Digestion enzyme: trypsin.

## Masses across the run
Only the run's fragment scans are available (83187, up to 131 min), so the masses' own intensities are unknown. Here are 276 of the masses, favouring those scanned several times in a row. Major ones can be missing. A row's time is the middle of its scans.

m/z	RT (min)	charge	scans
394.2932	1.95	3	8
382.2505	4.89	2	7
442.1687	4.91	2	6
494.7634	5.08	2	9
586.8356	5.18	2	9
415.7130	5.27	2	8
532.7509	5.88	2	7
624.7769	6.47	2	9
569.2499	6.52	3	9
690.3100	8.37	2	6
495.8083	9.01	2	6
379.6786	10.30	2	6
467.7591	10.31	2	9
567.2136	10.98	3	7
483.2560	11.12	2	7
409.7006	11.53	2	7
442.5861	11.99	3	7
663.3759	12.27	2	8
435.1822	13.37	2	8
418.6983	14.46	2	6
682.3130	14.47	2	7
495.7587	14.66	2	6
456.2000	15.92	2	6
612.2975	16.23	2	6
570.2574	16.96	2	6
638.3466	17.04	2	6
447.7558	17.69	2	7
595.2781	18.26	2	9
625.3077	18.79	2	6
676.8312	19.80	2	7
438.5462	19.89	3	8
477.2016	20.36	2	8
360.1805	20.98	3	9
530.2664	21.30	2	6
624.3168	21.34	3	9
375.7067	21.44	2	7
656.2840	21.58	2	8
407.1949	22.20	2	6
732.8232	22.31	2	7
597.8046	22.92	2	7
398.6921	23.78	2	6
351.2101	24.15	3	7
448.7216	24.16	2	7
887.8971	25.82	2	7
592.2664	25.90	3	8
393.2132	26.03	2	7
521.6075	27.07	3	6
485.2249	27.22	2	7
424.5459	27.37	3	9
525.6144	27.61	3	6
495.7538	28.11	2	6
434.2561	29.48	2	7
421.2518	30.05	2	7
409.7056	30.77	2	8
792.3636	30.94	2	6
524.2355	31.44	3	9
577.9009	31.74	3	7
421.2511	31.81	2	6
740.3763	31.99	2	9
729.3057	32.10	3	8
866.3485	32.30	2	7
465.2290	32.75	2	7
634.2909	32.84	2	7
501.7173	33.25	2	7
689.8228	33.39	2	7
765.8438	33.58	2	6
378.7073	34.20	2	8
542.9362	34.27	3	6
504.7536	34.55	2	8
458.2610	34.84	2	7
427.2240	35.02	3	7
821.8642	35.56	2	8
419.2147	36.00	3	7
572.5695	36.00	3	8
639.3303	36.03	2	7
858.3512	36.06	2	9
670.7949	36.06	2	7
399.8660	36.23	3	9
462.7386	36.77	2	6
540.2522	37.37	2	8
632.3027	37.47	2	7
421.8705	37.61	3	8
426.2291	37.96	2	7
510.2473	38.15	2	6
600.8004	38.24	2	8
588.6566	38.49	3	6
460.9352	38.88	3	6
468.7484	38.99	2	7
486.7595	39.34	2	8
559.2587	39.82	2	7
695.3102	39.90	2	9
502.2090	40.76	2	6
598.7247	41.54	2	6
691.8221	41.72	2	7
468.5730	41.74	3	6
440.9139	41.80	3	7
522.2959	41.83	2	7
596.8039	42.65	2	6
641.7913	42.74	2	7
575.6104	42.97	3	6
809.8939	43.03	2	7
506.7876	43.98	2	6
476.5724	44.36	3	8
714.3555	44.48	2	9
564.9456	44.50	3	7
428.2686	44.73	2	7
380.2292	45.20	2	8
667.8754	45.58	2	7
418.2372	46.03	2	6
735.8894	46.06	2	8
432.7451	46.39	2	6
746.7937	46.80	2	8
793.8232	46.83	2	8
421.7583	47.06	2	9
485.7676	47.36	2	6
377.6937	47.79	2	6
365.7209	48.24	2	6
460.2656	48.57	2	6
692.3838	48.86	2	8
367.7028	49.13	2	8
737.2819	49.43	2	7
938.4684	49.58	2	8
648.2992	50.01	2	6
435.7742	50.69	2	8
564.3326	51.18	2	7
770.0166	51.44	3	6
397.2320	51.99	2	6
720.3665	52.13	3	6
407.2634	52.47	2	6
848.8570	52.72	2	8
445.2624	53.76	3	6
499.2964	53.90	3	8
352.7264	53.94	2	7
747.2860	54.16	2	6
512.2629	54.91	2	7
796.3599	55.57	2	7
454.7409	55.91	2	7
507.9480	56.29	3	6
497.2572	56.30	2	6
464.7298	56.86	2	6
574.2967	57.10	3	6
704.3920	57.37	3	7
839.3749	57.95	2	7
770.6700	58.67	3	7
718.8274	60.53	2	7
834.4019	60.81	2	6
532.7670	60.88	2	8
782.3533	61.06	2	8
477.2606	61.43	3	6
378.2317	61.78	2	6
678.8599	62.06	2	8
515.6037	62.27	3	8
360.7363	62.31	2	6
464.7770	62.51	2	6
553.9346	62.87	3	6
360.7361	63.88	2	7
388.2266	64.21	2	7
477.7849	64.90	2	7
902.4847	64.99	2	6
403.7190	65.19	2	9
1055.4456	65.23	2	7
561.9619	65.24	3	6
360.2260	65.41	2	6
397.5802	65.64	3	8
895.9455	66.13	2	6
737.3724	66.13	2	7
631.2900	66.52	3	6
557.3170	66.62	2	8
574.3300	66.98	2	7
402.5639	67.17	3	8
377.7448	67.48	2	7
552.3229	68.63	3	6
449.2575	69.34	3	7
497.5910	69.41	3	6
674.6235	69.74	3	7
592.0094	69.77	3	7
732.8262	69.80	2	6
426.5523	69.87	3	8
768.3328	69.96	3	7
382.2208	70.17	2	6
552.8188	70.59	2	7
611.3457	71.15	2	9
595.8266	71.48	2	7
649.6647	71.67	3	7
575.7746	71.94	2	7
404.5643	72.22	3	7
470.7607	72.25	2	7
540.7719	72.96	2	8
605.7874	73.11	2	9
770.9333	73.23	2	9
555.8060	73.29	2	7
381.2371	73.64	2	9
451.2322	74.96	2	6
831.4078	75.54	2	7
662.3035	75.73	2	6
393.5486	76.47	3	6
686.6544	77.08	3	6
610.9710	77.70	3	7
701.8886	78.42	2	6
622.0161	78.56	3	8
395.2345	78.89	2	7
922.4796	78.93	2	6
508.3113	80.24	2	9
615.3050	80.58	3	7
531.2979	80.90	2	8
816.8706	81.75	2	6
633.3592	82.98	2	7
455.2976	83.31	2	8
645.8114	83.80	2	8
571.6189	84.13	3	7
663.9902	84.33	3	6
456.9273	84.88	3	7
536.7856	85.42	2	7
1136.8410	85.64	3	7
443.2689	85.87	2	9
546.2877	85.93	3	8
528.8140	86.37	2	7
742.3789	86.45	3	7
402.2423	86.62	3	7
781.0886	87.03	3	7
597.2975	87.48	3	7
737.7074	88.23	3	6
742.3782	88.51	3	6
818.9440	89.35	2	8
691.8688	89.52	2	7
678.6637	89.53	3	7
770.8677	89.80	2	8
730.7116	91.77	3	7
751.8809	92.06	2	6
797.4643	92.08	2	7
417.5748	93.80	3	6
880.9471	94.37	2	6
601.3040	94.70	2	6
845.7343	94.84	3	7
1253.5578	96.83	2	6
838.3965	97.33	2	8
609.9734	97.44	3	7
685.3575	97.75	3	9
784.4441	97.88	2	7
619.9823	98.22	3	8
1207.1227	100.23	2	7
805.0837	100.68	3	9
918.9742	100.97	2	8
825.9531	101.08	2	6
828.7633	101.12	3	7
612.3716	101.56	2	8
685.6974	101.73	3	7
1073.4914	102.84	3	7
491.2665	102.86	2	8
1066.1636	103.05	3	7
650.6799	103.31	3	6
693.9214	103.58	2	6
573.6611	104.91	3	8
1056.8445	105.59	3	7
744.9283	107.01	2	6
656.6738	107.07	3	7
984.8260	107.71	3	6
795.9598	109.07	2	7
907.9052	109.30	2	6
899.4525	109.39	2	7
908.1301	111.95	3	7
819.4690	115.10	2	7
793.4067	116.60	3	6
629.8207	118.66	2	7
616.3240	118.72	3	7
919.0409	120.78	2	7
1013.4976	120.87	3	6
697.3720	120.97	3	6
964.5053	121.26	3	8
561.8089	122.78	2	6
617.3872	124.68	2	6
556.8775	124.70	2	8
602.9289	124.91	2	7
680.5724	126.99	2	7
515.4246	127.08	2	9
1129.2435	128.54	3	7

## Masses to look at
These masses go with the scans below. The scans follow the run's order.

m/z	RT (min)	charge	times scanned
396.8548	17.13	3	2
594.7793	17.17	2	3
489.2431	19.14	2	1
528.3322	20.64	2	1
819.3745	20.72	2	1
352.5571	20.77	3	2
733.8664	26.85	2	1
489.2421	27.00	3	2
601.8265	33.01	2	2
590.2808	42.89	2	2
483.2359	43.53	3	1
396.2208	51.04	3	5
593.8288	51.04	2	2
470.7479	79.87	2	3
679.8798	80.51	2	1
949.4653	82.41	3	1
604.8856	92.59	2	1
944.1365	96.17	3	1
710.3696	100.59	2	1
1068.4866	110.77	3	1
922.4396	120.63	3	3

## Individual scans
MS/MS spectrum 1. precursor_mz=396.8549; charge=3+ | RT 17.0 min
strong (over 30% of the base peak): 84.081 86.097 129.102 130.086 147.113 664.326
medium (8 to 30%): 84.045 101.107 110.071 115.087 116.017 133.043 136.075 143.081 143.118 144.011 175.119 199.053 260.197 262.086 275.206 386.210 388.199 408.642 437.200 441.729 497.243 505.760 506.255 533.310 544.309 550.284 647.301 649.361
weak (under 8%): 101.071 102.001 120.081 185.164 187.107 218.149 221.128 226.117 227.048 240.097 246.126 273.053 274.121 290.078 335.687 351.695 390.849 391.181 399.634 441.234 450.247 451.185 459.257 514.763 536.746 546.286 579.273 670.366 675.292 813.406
Proposed sequence: C(+57.02)EQTHC(+57.02)IIK
Probability correct: 99%
Peak assignments:
Imm-E-H2O: 84.045
Imm-K-NH3: 84.081
Imm-L/I: 86.097
Imm-Q: 101.071
Imm-K: 101.107
Imm-H: 110.071
y(1)-H2O: 129.102
y(1)-NH3: 130.086
a(1): 133.043
y(1): 147.113
y(2): 260.197
a(2): 262.086
b(2): 290.078
y(5)(2+): 335.687
y(6)(2+): 386.210
p-H2O(3+): 390.849
p-NH3(3+): 391.181
b(6)-H2O(2+): 399.634
b(6)(2+): 408.642
y(7)-H2O(2+): 441.234
y(7)-NH3(2+): 441.729
y(7)(2+): 450.247
y(8)-H2O(2+): 505.760
y(8)-NH3(2+): 506.255
y(8)(2+): 514.763
y(4): 533.310
y(5): 670.366

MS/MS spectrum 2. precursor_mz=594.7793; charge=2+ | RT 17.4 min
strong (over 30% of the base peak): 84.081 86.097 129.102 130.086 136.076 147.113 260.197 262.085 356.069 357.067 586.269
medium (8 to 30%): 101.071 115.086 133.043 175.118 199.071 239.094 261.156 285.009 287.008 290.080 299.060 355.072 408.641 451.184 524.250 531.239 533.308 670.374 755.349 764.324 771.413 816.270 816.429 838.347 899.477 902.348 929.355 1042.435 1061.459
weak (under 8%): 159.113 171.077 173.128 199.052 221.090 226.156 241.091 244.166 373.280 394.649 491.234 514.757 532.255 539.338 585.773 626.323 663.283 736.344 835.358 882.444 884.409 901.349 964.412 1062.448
The same neutral mass as scan 1, in a different charge state and at about the same time. Recurring here: scan 1's b(2), b(6)(2+), y(1), y(2), y(4), y(5) and y(8)(2+).
Proposed sequence: C(+57.02)EQTHC(+57.02)IIK
Probability correct: 99%
Peak assignments:
Imm-K-NH3: 84.081
Imm-L/I: 86.097
Imm-Q: 101.071
y(1)-H2O: 129.102
y(1)-NH3: 130.086
a(1): 133.043
y(1): 147.113
y(2): 260.197
a(2): 262.085
b(2): 290.080
y(3): 373.280
b(6)(2+): 408.641
y(8)(2+): 514.757
y(4): 533.308
p-H2O(2+): 585.773
p-NH3(2+): 586.269
y(5): 670.374
y(6): 771.413
b(6): 816.270
y(7)-NH3: 882.444
y(7): 899.477
b(7): 929.355
b(8): 1042.435

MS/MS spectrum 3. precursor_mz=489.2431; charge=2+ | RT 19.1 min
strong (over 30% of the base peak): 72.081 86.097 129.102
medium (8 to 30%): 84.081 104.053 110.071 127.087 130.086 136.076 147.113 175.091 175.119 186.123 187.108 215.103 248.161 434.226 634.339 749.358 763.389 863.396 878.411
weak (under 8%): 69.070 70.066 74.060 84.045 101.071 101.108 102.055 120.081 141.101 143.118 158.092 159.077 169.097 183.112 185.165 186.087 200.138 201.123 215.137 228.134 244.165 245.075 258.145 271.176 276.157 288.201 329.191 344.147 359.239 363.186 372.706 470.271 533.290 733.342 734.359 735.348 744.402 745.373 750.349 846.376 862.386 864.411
Proposed sequence: VDETVADTK
Probability correct: 99%
Peak assignments:
Imm-V: 72.081
Imm-T: 74.060
Imm-E-H2O: 84.045
Imm-K-NH3: 84.081
Imm-K: 101.108
Imm-E: 102.055
y(1)-H2O: 129.102
y(1)-NH3: 130.086
y(1): 147.113
a(2): 187.108
b(2): 215.103
y(2): 248.161
y(5)-H2O(2+): 258.145
b(3): 344.147
y(3): 363.186
y(4): 434.226
y(5): 533.290
y(6): 634.339
y(7)-H2O: 745.373
y(7): 763.389
y(8): 878.411

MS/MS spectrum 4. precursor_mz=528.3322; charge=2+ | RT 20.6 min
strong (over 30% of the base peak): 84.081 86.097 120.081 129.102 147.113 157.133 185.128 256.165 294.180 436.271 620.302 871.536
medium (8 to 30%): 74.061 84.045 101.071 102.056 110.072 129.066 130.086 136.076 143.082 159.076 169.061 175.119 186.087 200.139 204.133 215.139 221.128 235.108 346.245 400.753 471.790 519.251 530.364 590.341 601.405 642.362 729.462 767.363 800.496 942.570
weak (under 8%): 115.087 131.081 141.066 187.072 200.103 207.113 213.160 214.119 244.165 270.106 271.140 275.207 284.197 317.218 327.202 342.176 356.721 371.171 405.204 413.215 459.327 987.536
Proposed sequence: LAAAQAAIAKK
Probability correct: 99%
Peak assignments:
Imm-Q-NH3: 84.045
Imm-K-NH3: 84.081
Imm-L/I: 86.097
Imm-Q: 101.071
int(AA-CO): 115.087
y(1)-H2O: 129.102
y(1)-NH3: 130.086
int(AA): 143.082
y(1): 147.113
a(2): 157.133
b(2): 185.128
int(AQ): 200.103
int(AK): 200.139
int(AAA): 214.119
b(3): 256.165
int(AAQ): 271.140
y(2): 275.207
b(4): 327.202
int(AAAQ): 342.176
y(3): 346.245
y(7)-NH3(2+): 356.721
y(8)(2+): 400.753
y(9)(2+): 436.271
y(4): 459.327
y(10)(2+): 471.790
y(5): 530.364
y(6): 601.405
y(7): 729.462
y(8): 800.496
y(9): 871.536
y(10): 942.570

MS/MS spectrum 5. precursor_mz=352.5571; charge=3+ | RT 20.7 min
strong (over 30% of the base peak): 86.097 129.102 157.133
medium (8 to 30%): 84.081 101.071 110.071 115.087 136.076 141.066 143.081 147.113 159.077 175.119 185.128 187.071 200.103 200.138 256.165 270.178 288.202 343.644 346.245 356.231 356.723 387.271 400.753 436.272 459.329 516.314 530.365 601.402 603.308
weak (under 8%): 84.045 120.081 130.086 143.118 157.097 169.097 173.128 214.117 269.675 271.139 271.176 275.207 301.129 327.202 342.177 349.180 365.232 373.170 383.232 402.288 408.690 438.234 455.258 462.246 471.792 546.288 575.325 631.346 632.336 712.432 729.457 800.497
The same neutral mass as scan 4, at another charge and at about the same time. Shared peaks include that scan's y(4), y(5), y(6), y(7), y(8), y(8)(2+), y(9)(2+) and y(10)(2+).
Proposed sequence: LAAAQAAIAKK
Probability correct: 99%
Peak assignments:
Imm-Q-NH3: 84.045
Imm-K-NH3: 84.081
Imm-L/I: 86.097
Imm-Q: 101.071
int(AA-CO): 115.087
y(1)-H2O: 129.102
y(1)-NH3: 130.086
int(AA): 143.081
y(1): 147.113
a(2): 157.133
b(2): 185.128
int(AQ): 200.103
int(AK): 200.138
int(AAA): 214.117
b(3): 256.165
int(AAQ): 271.139
y(2): 275.207
b(4): 327.202
int(AAAQ): 342.177
y(3): 346.245
y(7)-NH3(2+): 356.723
y(7)(2+): 365.232
y(8)(2+): 400.753
y(9)(2+): 436.272
b(5)-NH3: 438.234
b(5): 455.258
y(4): 459.329
y(10)(2+): 471.792
y(5): 530.365
y(6): 601.402
y(7)-NH3: 712.432
y(7): 729.457
y(8): 800.497

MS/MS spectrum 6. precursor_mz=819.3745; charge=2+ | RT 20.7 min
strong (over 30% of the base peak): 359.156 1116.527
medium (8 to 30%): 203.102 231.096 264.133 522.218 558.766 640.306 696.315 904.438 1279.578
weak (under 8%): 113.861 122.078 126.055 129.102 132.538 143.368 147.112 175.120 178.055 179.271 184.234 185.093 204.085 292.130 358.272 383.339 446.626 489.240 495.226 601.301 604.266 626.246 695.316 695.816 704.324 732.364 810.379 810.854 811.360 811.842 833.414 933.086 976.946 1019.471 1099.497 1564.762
Proposed sequence: TEQYPDATKDEQGR
Probability correct: 99%
Peak assignments:
y(1): 175.120
a(2): 203.102
b(2): 231.096
int(QY-CO): 264.133
int(QY): 292.130
b(3): 359.156
y(4): 489.240
b(4): 522.218
y(10)(2+): 558.766
y(5): 604.266
y(11)(2+): 640.306
y(12)-H2O(2+): 695.316
y(12)-NH3(2+): 695.816
y(12)(2+): 704.324
y(6): 732.364
p-H2O(2+): 810.379
p-NH3(2+): 810.854
p-NH3(2+) iso1: 811.360
y(7): 833.414
y(8): 904.438
y(9): 1019.471
y(10)-NH3: 1099.497
y(10): 1116.527
y(11): 1279.578

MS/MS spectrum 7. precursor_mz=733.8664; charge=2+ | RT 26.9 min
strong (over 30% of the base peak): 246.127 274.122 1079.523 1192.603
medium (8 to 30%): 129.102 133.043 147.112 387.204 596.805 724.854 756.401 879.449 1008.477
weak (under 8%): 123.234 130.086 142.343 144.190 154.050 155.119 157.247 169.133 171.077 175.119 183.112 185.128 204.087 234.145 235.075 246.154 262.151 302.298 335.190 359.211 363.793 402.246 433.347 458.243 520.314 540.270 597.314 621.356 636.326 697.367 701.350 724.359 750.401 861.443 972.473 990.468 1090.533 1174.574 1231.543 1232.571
Proposed sequence: C(+57.02)IIAEEETGKTSK selected as M+1
Probability correct: 99%
Peak assignments:
y(1)-H2O: 129.102
y(1)-NH3: 130.086
a(1): 133.043
y(1): 147.112
int(IA): 185.128
y(2): 234.145
a(2): 246.127
b(2): 274.122
y(3): 335.190
a(3): 359.211
b(3): 387.204
b(4): 458.243
y(5): 520.314
y(10)(2+): 540.270
y(11)(2+): 596.805
y(6): 621.356
p-H2O(2+): 724.359
p-NH3(2+): 724.854
y(7): 750.401
y(8)-H2O: 861.443
y(8): 879.449
y(9)-H2O: 990.468
y(9): 1008.477
y(10): 1079.523
y(11)-H2O: 1174.574
y(11): 1192.603
b(11): 1232.571

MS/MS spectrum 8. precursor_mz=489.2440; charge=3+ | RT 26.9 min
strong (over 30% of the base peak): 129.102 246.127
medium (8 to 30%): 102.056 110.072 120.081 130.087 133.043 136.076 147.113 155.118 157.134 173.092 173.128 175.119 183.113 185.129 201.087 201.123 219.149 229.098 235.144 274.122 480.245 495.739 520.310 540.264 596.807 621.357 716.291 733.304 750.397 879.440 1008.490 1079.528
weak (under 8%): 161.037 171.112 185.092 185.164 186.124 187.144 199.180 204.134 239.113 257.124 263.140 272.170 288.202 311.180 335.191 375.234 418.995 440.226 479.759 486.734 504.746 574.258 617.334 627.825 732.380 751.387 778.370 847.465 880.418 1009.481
Proposed sequence: C(+57.02)IIAEEETGKTSK
Probability correct: 99%
Peak assignments:
Imm-E: 102.056
y(1)-H2O: 129.102
y(1)-NH3: 130.087
a(1): 133.043
y(1): 147.113
int(IA-CO): 157.134
int(AE-CO): 173.092
int(IA): 185.129
int(GK): 186.124
int(AE): 201.087
a(2): 246.127
b(2): 274.122
y(6)(2+): 311.180
y(3): 335.191
y(8)(2+): 440.226
y(9)-H2O(2+): 495.739
y(9)(2+): 504.746
y(5): 520.310
y(10)(2+): 540.264
y(11)(2+): 596.807
y(6): 621.357
y(7)-H2O: 732.380
y(7): 750.397
y(8): 879.440
y(9): 1008.490
y(10): 1079.528

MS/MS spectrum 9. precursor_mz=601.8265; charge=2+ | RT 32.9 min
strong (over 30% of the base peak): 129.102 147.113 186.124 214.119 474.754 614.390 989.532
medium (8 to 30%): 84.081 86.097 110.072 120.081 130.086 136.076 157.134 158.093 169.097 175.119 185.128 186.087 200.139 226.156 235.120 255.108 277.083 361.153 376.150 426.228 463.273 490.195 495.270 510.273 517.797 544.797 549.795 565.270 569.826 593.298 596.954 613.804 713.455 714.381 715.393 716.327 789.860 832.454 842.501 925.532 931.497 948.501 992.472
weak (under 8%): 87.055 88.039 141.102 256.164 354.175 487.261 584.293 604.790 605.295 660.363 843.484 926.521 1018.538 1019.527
Proposed sequence: NVM(+15.99)EVPKLEK
Probability correct: 99%
Peak assignments:
Imm-K-NH3: 84.081
Imm-L/I: 86.097
a(1): 87.055
y(1)-H2O: 129.102
y(1)-NH3: 130.086
y(1): 147.113
a(2): 186.124
b(2): 214.119
b(3): 361.153
int(VM(+15.99)E): 376.150
y(8)-CH4SO(2+): 463.273
b(4): 490.195
y(8)(2+): 495.270
p-CH4SO(2+): 569.826
y(5): 614.390
y(6): 713.455
y(7): 842.501
y(8)-CH4SO: 925.532
y(8): 989.532

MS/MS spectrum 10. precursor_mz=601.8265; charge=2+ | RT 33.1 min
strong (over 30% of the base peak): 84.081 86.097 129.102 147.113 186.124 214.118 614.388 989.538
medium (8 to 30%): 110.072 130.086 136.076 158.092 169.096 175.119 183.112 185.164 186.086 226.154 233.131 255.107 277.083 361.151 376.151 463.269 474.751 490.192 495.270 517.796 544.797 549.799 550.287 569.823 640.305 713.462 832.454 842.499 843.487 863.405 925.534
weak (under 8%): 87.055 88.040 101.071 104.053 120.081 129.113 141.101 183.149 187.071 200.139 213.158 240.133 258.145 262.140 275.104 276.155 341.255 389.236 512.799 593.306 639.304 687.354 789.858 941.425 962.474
The same precursor as scan 9 and at about the same time. The peaks in common include scan 9's b(3), b(4), y(1), y(5), y(6), y(7), y(8) and y(8)(2+).
Proposed sequence: NVM(+15.99)EVPKLEK
Probability correct: 99%
Peak assignments:
Imm-K-NH3: 84.081
Imm-L/I: 86.097
a(1): 87.055
Imm-M: 104.053
y(1)-H2O: 129.102
y(1)-NH3: 130.086
y(1): 147.113
a(2): 186.124
b(2): 214.118
int(PK): 226.154
y(2)-H2O: 258.145
y(2): 276.155
int(M(+15.99)E): 277.083
b(3): 361.151
int(VM(+15.99)E): 376.151
y(3): 389.236
y(8)-CH4SO(2+): 463.269
b(4): 490.192
y(8)(2+): 495.270
y(9)(2+): 544.797
p-CH4SO(2+): 569.823
p-NH3(2+): 593.306
y(5): 614.388
y(6): 713.462
y(7): 842.499
y(8)-CH4SO: 925.534
y(8): 989.538

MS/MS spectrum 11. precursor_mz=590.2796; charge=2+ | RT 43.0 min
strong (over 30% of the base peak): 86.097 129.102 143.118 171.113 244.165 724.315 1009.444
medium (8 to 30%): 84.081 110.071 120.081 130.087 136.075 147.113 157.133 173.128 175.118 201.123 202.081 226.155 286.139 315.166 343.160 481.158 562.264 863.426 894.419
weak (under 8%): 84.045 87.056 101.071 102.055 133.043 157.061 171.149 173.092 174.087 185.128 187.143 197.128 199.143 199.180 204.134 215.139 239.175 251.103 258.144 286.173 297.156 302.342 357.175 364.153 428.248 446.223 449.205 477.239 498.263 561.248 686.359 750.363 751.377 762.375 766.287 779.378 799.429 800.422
Proposed sequence: AVDGIYDSDPK
Probability correct: 99%
Peak assignments:
Imm-K-NH3: 84.081
Imm-L/I: 86.097
y(1)-H2O: 129.102
y(1)-NH3: 130.087
Imm-Y: 136.075
a(2): 143.118
y(1): 147.113
b(2): 171.113
y(2)-H2O: 226.155
y(2): 244.165
a(3): 258.144
b(3): 286.139
a(4): 315.166
b(4): 343.160
y(4): 446.223
int(DGIY): 449.205
int(YDSD): 481.158
y(5): 561.248
y(6): 724.315
y(8): 894.419
y(9): 1009.444

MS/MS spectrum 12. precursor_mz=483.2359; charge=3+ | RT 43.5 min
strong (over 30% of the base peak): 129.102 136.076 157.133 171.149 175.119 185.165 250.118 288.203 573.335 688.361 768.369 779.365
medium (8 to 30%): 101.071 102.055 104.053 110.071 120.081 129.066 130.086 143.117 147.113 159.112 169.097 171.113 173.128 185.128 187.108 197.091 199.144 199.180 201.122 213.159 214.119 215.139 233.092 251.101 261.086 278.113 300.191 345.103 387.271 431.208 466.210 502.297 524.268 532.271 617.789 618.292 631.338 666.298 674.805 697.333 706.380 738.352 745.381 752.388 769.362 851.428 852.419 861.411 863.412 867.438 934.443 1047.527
Proposed sequence: VNDDMKNVEDIR
Probability correct: 90%
Peak assignments:
Imm-E: 102.055
Imm-M: 104.053
y(1): 175.119
b(2)-NH3: 197.091
b(2): 214.119
y(2): 288.203
y(4): 532.271
y(10)(2+): 617.789
y(10)(2+) iso1: 618.292
y(5): 631.338
y(11)-NH3(2+): 666.298
y(11)(2+): 674.805
y(6): 745.381

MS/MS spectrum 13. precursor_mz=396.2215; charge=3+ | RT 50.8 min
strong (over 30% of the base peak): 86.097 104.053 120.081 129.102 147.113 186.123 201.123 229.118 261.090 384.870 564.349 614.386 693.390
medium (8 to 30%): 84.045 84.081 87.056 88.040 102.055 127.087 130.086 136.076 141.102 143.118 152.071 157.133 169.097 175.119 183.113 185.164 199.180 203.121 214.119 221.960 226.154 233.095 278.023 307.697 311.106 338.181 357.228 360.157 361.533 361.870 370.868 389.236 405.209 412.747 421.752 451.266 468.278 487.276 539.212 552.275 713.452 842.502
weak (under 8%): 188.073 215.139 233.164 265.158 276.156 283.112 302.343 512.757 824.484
Relative to scan 9, this peptide measures about 16.00 Da lighter. Recurring here: scan 9's b(2), y(1), y(5), y(6) and y(7). Shifted by that mass, divided by the ion's charge: scan 9's y(8)(2+) to 487.276.
Proposed sequence: NVMEVPKLEK
Probability correct: 99%
Peak assignments:
Imm-E-H2O: 84.045
Imm-K-NH3: 84.081
Imm-L/I: 86.097
a(1): 87.056
Imm-E: 102.055
Imm-M: 104.053
y(1)-H2O: 129.102
y(1)-NH3: 130.086
y(1): 147.113
a(2): 186.123
int(EV-CO): 201.123
b(2): 214.119
int(PK): 226.154
int(EV): 229.118
int(ME-CO): 233.095
int(ME): 261.090
y(2): 276.156
y(5)(2+): 307.697
y(6)(2+): 357.228
int(VME): 360.157
y(3): 389.236
y(7)-H2O(2+): 412.747
y(7)(2+): 421.752
int(PKLE): 468.278
y(8)(2+): 487.276
y(5): 614.386
y(6): 713.452
y(7)-H2O: 824.484
y(7): 842.502

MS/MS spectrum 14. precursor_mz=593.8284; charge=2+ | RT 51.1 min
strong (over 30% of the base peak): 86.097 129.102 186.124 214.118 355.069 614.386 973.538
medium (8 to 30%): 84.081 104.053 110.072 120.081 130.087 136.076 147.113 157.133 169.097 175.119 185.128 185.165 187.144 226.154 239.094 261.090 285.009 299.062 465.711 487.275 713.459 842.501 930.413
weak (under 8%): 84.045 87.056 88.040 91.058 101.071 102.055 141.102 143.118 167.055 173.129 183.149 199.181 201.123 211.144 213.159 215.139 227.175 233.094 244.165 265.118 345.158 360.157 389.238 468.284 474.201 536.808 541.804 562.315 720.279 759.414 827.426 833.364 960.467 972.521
Same neutral mass as scan 13, in a different charge state and at about the same time. The peaks in common include that scan's b(2), y(1), y(3), y(5), y(6), y(7) and y(8)(2+).
Proposed sequence: NVMEVPKLEK
Probability correct: 99%
Peak assignments:
Imm-E-H2O: 84.045
Imm-K-NH3: 84.081
Imm-L/I: 86.097
a(1): 87.056
Imm-E: 102.055
Imm-M: 104.053
y(1)-H2O: 129.102
y(1)-NH3: 130.087
y(1): 147.113
a(2): 186.124
b(2): 214.118
int(PK): 226.154
int(ME-CO): 233.094
int(ME): 261.090
b(3): 345.158
int(VME): 360.157
y(3): 389.238
int(PKLE): 468.284
b(4): 474.201
y(8)(2+): 487.275
y(9)(2+): 536.808
y(5): 614.386
y(6): 713.459
y(7): 842.501
y(8): 973.538

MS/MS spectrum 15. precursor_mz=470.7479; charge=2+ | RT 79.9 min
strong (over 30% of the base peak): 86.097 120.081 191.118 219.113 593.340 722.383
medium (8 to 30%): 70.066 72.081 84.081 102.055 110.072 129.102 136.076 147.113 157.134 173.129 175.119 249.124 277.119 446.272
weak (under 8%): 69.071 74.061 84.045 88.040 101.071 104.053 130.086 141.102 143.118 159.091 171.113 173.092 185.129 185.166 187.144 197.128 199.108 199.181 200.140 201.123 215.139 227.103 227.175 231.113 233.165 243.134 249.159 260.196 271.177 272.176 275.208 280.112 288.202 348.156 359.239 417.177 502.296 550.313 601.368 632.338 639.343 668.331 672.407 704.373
Proposed sequence: AFEFSALR
Probability correct: 99%
Peak assignments:
Imm-E-H2O: 84.045
Imm-L/I: 86.097
Imm-E: 102.055
Imm-F: 120.081
int(AL-CO): 157.134
y(1): 175.119
int(AL): 185.129
a(2): 191.118
b(2): 219.113
int(FE-CO): 249.124
y(2)-NH3: 271.177
int(FE): 277.119
y(2): 288.202
b(3): 348.156
y(3): 359.239
y(4): 446.272
y(5): 593.340
y(6)-H2O: 704.373
y(6): 722.383

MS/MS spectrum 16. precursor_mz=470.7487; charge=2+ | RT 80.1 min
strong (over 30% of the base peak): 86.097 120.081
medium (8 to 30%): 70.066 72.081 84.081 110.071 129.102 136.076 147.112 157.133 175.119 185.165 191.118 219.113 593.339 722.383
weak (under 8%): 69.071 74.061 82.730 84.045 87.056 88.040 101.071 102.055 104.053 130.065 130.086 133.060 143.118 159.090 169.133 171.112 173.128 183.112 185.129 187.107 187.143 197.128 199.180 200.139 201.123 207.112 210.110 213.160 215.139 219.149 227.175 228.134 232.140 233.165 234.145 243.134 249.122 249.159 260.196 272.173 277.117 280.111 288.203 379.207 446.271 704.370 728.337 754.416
Same precursor as scan 15 and at about the same time. Shared peaks include scan 15's b(2), y(1), y(2), y(4), y(5) and y(6).
Proposed sequence: AFEFSALR
Probability correct: 98%
Peak assignments:
Imm-E-H2O: 84.045
Imm-L/I: 86.097
Imm-E: 102.055
Imm-F: 120.081
int(AL-CO): 157.133
y(1): 175.119
int(AL): 185.129
a(2): 191.118
b(2): 219.113
int(FE-CO): 249.122
int(FE): 277.117
y(2): 288.203
y(4): 446.271
y(5): 593.339
y(6)-H2O: 704.370
y(6): 722.383

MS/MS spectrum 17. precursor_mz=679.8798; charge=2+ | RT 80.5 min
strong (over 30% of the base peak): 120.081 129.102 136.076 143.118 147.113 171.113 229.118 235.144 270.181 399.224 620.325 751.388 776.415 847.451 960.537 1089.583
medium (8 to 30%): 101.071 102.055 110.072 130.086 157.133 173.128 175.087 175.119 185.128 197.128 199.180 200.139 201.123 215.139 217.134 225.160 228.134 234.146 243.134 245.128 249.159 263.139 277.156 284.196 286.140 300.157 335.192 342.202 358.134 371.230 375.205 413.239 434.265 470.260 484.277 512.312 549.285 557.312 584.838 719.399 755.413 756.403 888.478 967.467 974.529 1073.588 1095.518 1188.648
Proposed sequence: AVVELAGVADVTSK
Probability correct: 99%
Peak assignments:
Imm-E: 102.055
y(1)-H2O: 129.102
y(1)-NH3: 130.086
a(2): 143.118
y(1): 147.113
int(LA-CO): 157.133
b(2): 171.113
int(VT-CO): 173.128
int(LA): 185.128
int(VT): 201.123
int(EL-CO): 215.139
int(AGV): 228.134
int(VE): 229.118
y(2): 234.146
int(EL): 243.134
b(3): 270.181
int(VAD): 286.140
y(3): 335.192
int(VEL): 342.202
a(4): 371.230
b(4): 399.224
int(VELA): 413.239
y(4): 434.265
b(5): 512.312
y(5): 549.285
y(6): 620.325
y(7): 719.399
y(8): 776.415
y(9): 847.451
y(10): 960.537
y(11): 1089.583
y(12): 1188.648

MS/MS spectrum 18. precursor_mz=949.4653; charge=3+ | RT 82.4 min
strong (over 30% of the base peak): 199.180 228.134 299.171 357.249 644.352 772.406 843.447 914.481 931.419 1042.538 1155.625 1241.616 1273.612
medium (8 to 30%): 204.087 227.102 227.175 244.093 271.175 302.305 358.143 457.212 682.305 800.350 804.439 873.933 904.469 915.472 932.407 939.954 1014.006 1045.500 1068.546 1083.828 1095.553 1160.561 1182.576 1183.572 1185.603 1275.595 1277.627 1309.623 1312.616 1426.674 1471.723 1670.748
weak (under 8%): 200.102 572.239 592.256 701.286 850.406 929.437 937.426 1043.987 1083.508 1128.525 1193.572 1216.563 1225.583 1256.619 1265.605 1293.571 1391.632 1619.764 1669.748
Proposed sequence: AGVAPEMVDEVKM(+15.99)GC(+57.02)VIQAAQGQNVAR selected as M+2
Probability correct: 90%
Other contenders: AGVAPEM(+15.99)VDEVKMGC(+57.02)VIQAAQGQNVAR selected as M+2 - 10%
Too few site-determining ions to place the modification firmly.
Peak assignments, taking the likeliest candidate:
int(QA): 200.102
int(PE): 227.102
b(3): 228.134
a(4): 271.175
b(4): 299.171
int(PEM): 358.143
int(PEMV): 457.212
int(PEMVD): 572.239
y(6): 644.352
y(7): 772.406
y(8): 843.447
y(16)(2+): 873.933
y(9): 914.481
y(10): 1042.538
y(19)(2+): 1045.500
y(11): 1155.625
y(21)(2+): 1160.561
b(23)(2+): 1193.572
y(22)-NH3(2+): 1216.563
y(23)-CH4SO(2+): 1241.616
y(23)(2+): 1273.612
y(14): 1471.723

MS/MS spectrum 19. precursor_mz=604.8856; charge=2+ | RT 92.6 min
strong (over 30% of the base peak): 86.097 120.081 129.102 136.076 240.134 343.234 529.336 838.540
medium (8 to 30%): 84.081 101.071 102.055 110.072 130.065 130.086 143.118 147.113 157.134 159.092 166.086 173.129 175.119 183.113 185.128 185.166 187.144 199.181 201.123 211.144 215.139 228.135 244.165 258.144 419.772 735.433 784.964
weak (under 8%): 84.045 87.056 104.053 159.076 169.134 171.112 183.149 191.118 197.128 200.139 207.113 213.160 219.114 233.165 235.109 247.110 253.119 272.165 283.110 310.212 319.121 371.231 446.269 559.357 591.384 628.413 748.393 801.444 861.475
Proposed sequence: VTGIPIVPLATK
Probability correct: 99%
Peak assignments:
Imm-K-NH3: 84.081
Imm-L/I: 86.097
y(1)-H2O: 129.102
y(1)-NH3: 130.086
int(GI-CO): 143.118
y(1): 147.113
int(LA-CO): 157.134
int(TG): 159.076
int(VP-CO): 169.134
int(GI): 171.112
a(2): 173.129
b(2)-H2O: 183.113
int(IP-CO): 183.149
int(LA): 185.128
int(IV-CO): 185.166
int(VP): 197.128
b(2): 201.123
int(IP): 211.144
int(IV): 213.160
b(3)-H2O: 240.134
b(3): 258.144
int(PIV): 310.212
a(4): 343.234
b(4): 371.231
y(8)(2+): 419.772
y(5): 529.336
int(PIVPLA): 591.384
y(8): 838.540

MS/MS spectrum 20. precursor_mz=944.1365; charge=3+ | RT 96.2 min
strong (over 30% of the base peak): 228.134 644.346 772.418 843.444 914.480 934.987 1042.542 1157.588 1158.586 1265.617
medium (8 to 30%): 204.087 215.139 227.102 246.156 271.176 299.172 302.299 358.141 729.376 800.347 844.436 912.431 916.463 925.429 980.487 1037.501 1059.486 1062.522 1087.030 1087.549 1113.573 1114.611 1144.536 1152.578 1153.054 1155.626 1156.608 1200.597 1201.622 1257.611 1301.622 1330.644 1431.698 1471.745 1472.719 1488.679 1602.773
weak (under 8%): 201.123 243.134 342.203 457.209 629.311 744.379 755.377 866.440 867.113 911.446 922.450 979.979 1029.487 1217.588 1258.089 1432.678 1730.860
Proposed sequence: AGVAPEMVDEVKMGC(+57.02)VIQAAQGQNVAR selected as M+2
Probability correct: 99%
Peak assignments:
int(PE): 227.102
b(3): 228.134
y(2): 246.156
a(4): 271.176
b(4): 299.172
int(PEM): 358.141
int(PEMV): 457.209
y(6): 644.346
b(8): 755.377
y(8): 843.444
y(9): 914.480
y(19)(2+): 1037.501
y(10): 1042.542
y(21)(2+): 1152.578
y(11): 1155.626
y(23)(2+): 1265.617
y(14): 1471.745
y(15): 1602.773
y(16): 1730.860

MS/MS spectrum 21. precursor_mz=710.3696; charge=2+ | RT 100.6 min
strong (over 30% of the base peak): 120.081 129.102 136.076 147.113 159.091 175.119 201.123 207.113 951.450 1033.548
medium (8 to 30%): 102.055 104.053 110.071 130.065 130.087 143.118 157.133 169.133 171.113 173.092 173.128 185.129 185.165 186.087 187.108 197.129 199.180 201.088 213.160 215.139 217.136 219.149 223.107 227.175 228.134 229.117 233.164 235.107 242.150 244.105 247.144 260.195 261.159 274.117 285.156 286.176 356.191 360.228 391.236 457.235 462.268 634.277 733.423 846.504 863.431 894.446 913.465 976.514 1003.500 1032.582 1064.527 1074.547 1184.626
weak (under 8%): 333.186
Proposed sequence: ISWGLSQC(+57.02)DILK
Probability correct: 99%
Peak assignments:
y(1)-H2O: 129.102
y(1)-NH3: 130.087
y(1): 147.113
Imm-W: 159.091
a(2): 173.128
b(2): 201.123
y(2): 260.195
y(7): 863.431
y(8): 976.514

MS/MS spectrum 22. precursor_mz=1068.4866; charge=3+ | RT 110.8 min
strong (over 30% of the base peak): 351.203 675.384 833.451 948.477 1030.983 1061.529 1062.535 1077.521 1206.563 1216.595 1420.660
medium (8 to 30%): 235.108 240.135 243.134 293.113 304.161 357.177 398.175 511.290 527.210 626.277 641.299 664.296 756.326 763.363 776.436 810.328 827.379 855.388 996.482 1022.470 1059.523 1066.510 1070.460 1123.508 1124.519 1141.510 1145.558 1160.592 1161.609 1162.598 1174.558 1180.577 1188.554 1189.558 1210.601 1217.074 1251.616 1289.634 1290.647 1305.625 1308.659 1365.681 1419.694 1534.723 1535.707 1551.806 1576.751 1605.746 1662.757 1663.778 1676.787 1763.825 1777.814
Proposed sequence: SFYEVDSIEAPWNSGVDVEEDGTPNIGFK selected as M+2
Probability correct: 98%
Peak assignments:
b(2): 235.108
int(IE): 243.134
int(YE): 293.113
y(3): 351.203
b(3): 398.175
b(4): 527.210
b(5): 626.277
y(6): 675.384
y(7): 776.436
b(7)-H2O: 810.328
y(8): 833.451
y(9): 948.477
y(19)-NH3(2+): 1022.470
y(19)(2+): 1030.983
y(10)-H2O: 1059.523
y(20)(2+): 1066.510
b(9): 1070.460
y(10): 1077.521
b(10)-H2O: 1123.508
b(10)-H2O iso1: 1124.519
b(10): 1141.510
y(11)-H2O: 1188.554
y(11)-H2O iso1: 1189.558
y(11): 1206.563
y(12): 1305.625
y(13): 1420.660
y(15): 1576.751
y(16): 1663.778
y(17): 1777.814

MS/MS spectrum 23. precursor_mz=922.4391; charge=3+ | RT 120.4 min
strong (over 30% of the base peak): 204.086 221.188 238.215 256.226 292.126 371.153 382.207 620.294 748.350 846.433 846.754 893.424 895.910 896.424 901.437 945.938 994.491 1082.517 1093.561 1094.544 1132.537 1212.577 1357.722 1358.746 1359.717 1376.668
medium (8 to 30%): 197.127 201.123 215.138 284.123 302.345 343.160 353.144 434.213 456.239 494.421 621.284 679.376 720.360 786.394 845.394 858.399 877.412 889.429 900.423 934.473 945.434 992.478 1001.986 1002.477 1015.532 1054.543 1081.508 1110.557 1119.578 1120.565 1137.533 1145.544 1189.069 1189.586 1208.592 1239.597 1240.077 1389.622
Proposed sequence: unassigned

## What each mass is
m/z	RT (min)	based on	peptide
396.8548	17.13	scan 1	C(+57.02)EQTHC(+57.02)IIK
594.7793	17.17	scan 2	C(+57.02)EQTHC(+57.02)IIK
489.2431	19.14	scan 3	VDETVADTK
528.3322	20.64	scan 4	LAAAQAAIAKK
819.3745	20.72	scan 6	TEQYPDATKDEQGR
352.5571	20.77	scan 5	LAAAQAAIAKK
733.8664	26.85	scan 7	C(+57.02)IIAEEETGKTSK selected as M+1
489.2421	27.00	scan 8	C(+57.02)IIAEEETGKTSK
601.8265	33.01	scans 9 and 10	NVM(+15.99)EVPKLEK
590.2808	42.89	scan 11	AVDGIYDSDPK
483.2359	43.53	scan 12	VNDDMKNVEDIR
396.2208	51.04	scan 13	NVMEVPKLEK
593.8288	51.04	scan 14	NVMEVPKLEK
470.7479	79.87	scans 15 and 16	AFEFSALR
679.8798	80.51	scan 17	AVVELAGVADVTSK
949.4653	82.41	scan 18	AGVAPEMVDEVKM(+15.99)GC(+57.02)VIQAAQGQNVAR selected as M+2 (site uncertain)
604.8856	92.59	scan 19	VTGIPIVPLATK
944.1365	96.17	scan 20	AGVAPEMVDEVKMGC(+57.02)VIQAAQGQNVAR selected as M+2
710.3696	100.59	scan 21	ISWGLSQC(+57.02)DILK
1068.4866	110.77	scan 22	SFYEVDSIEAPWNSGVDVEEDGTPNIGFK selected as M+2
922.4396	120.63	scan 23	unknown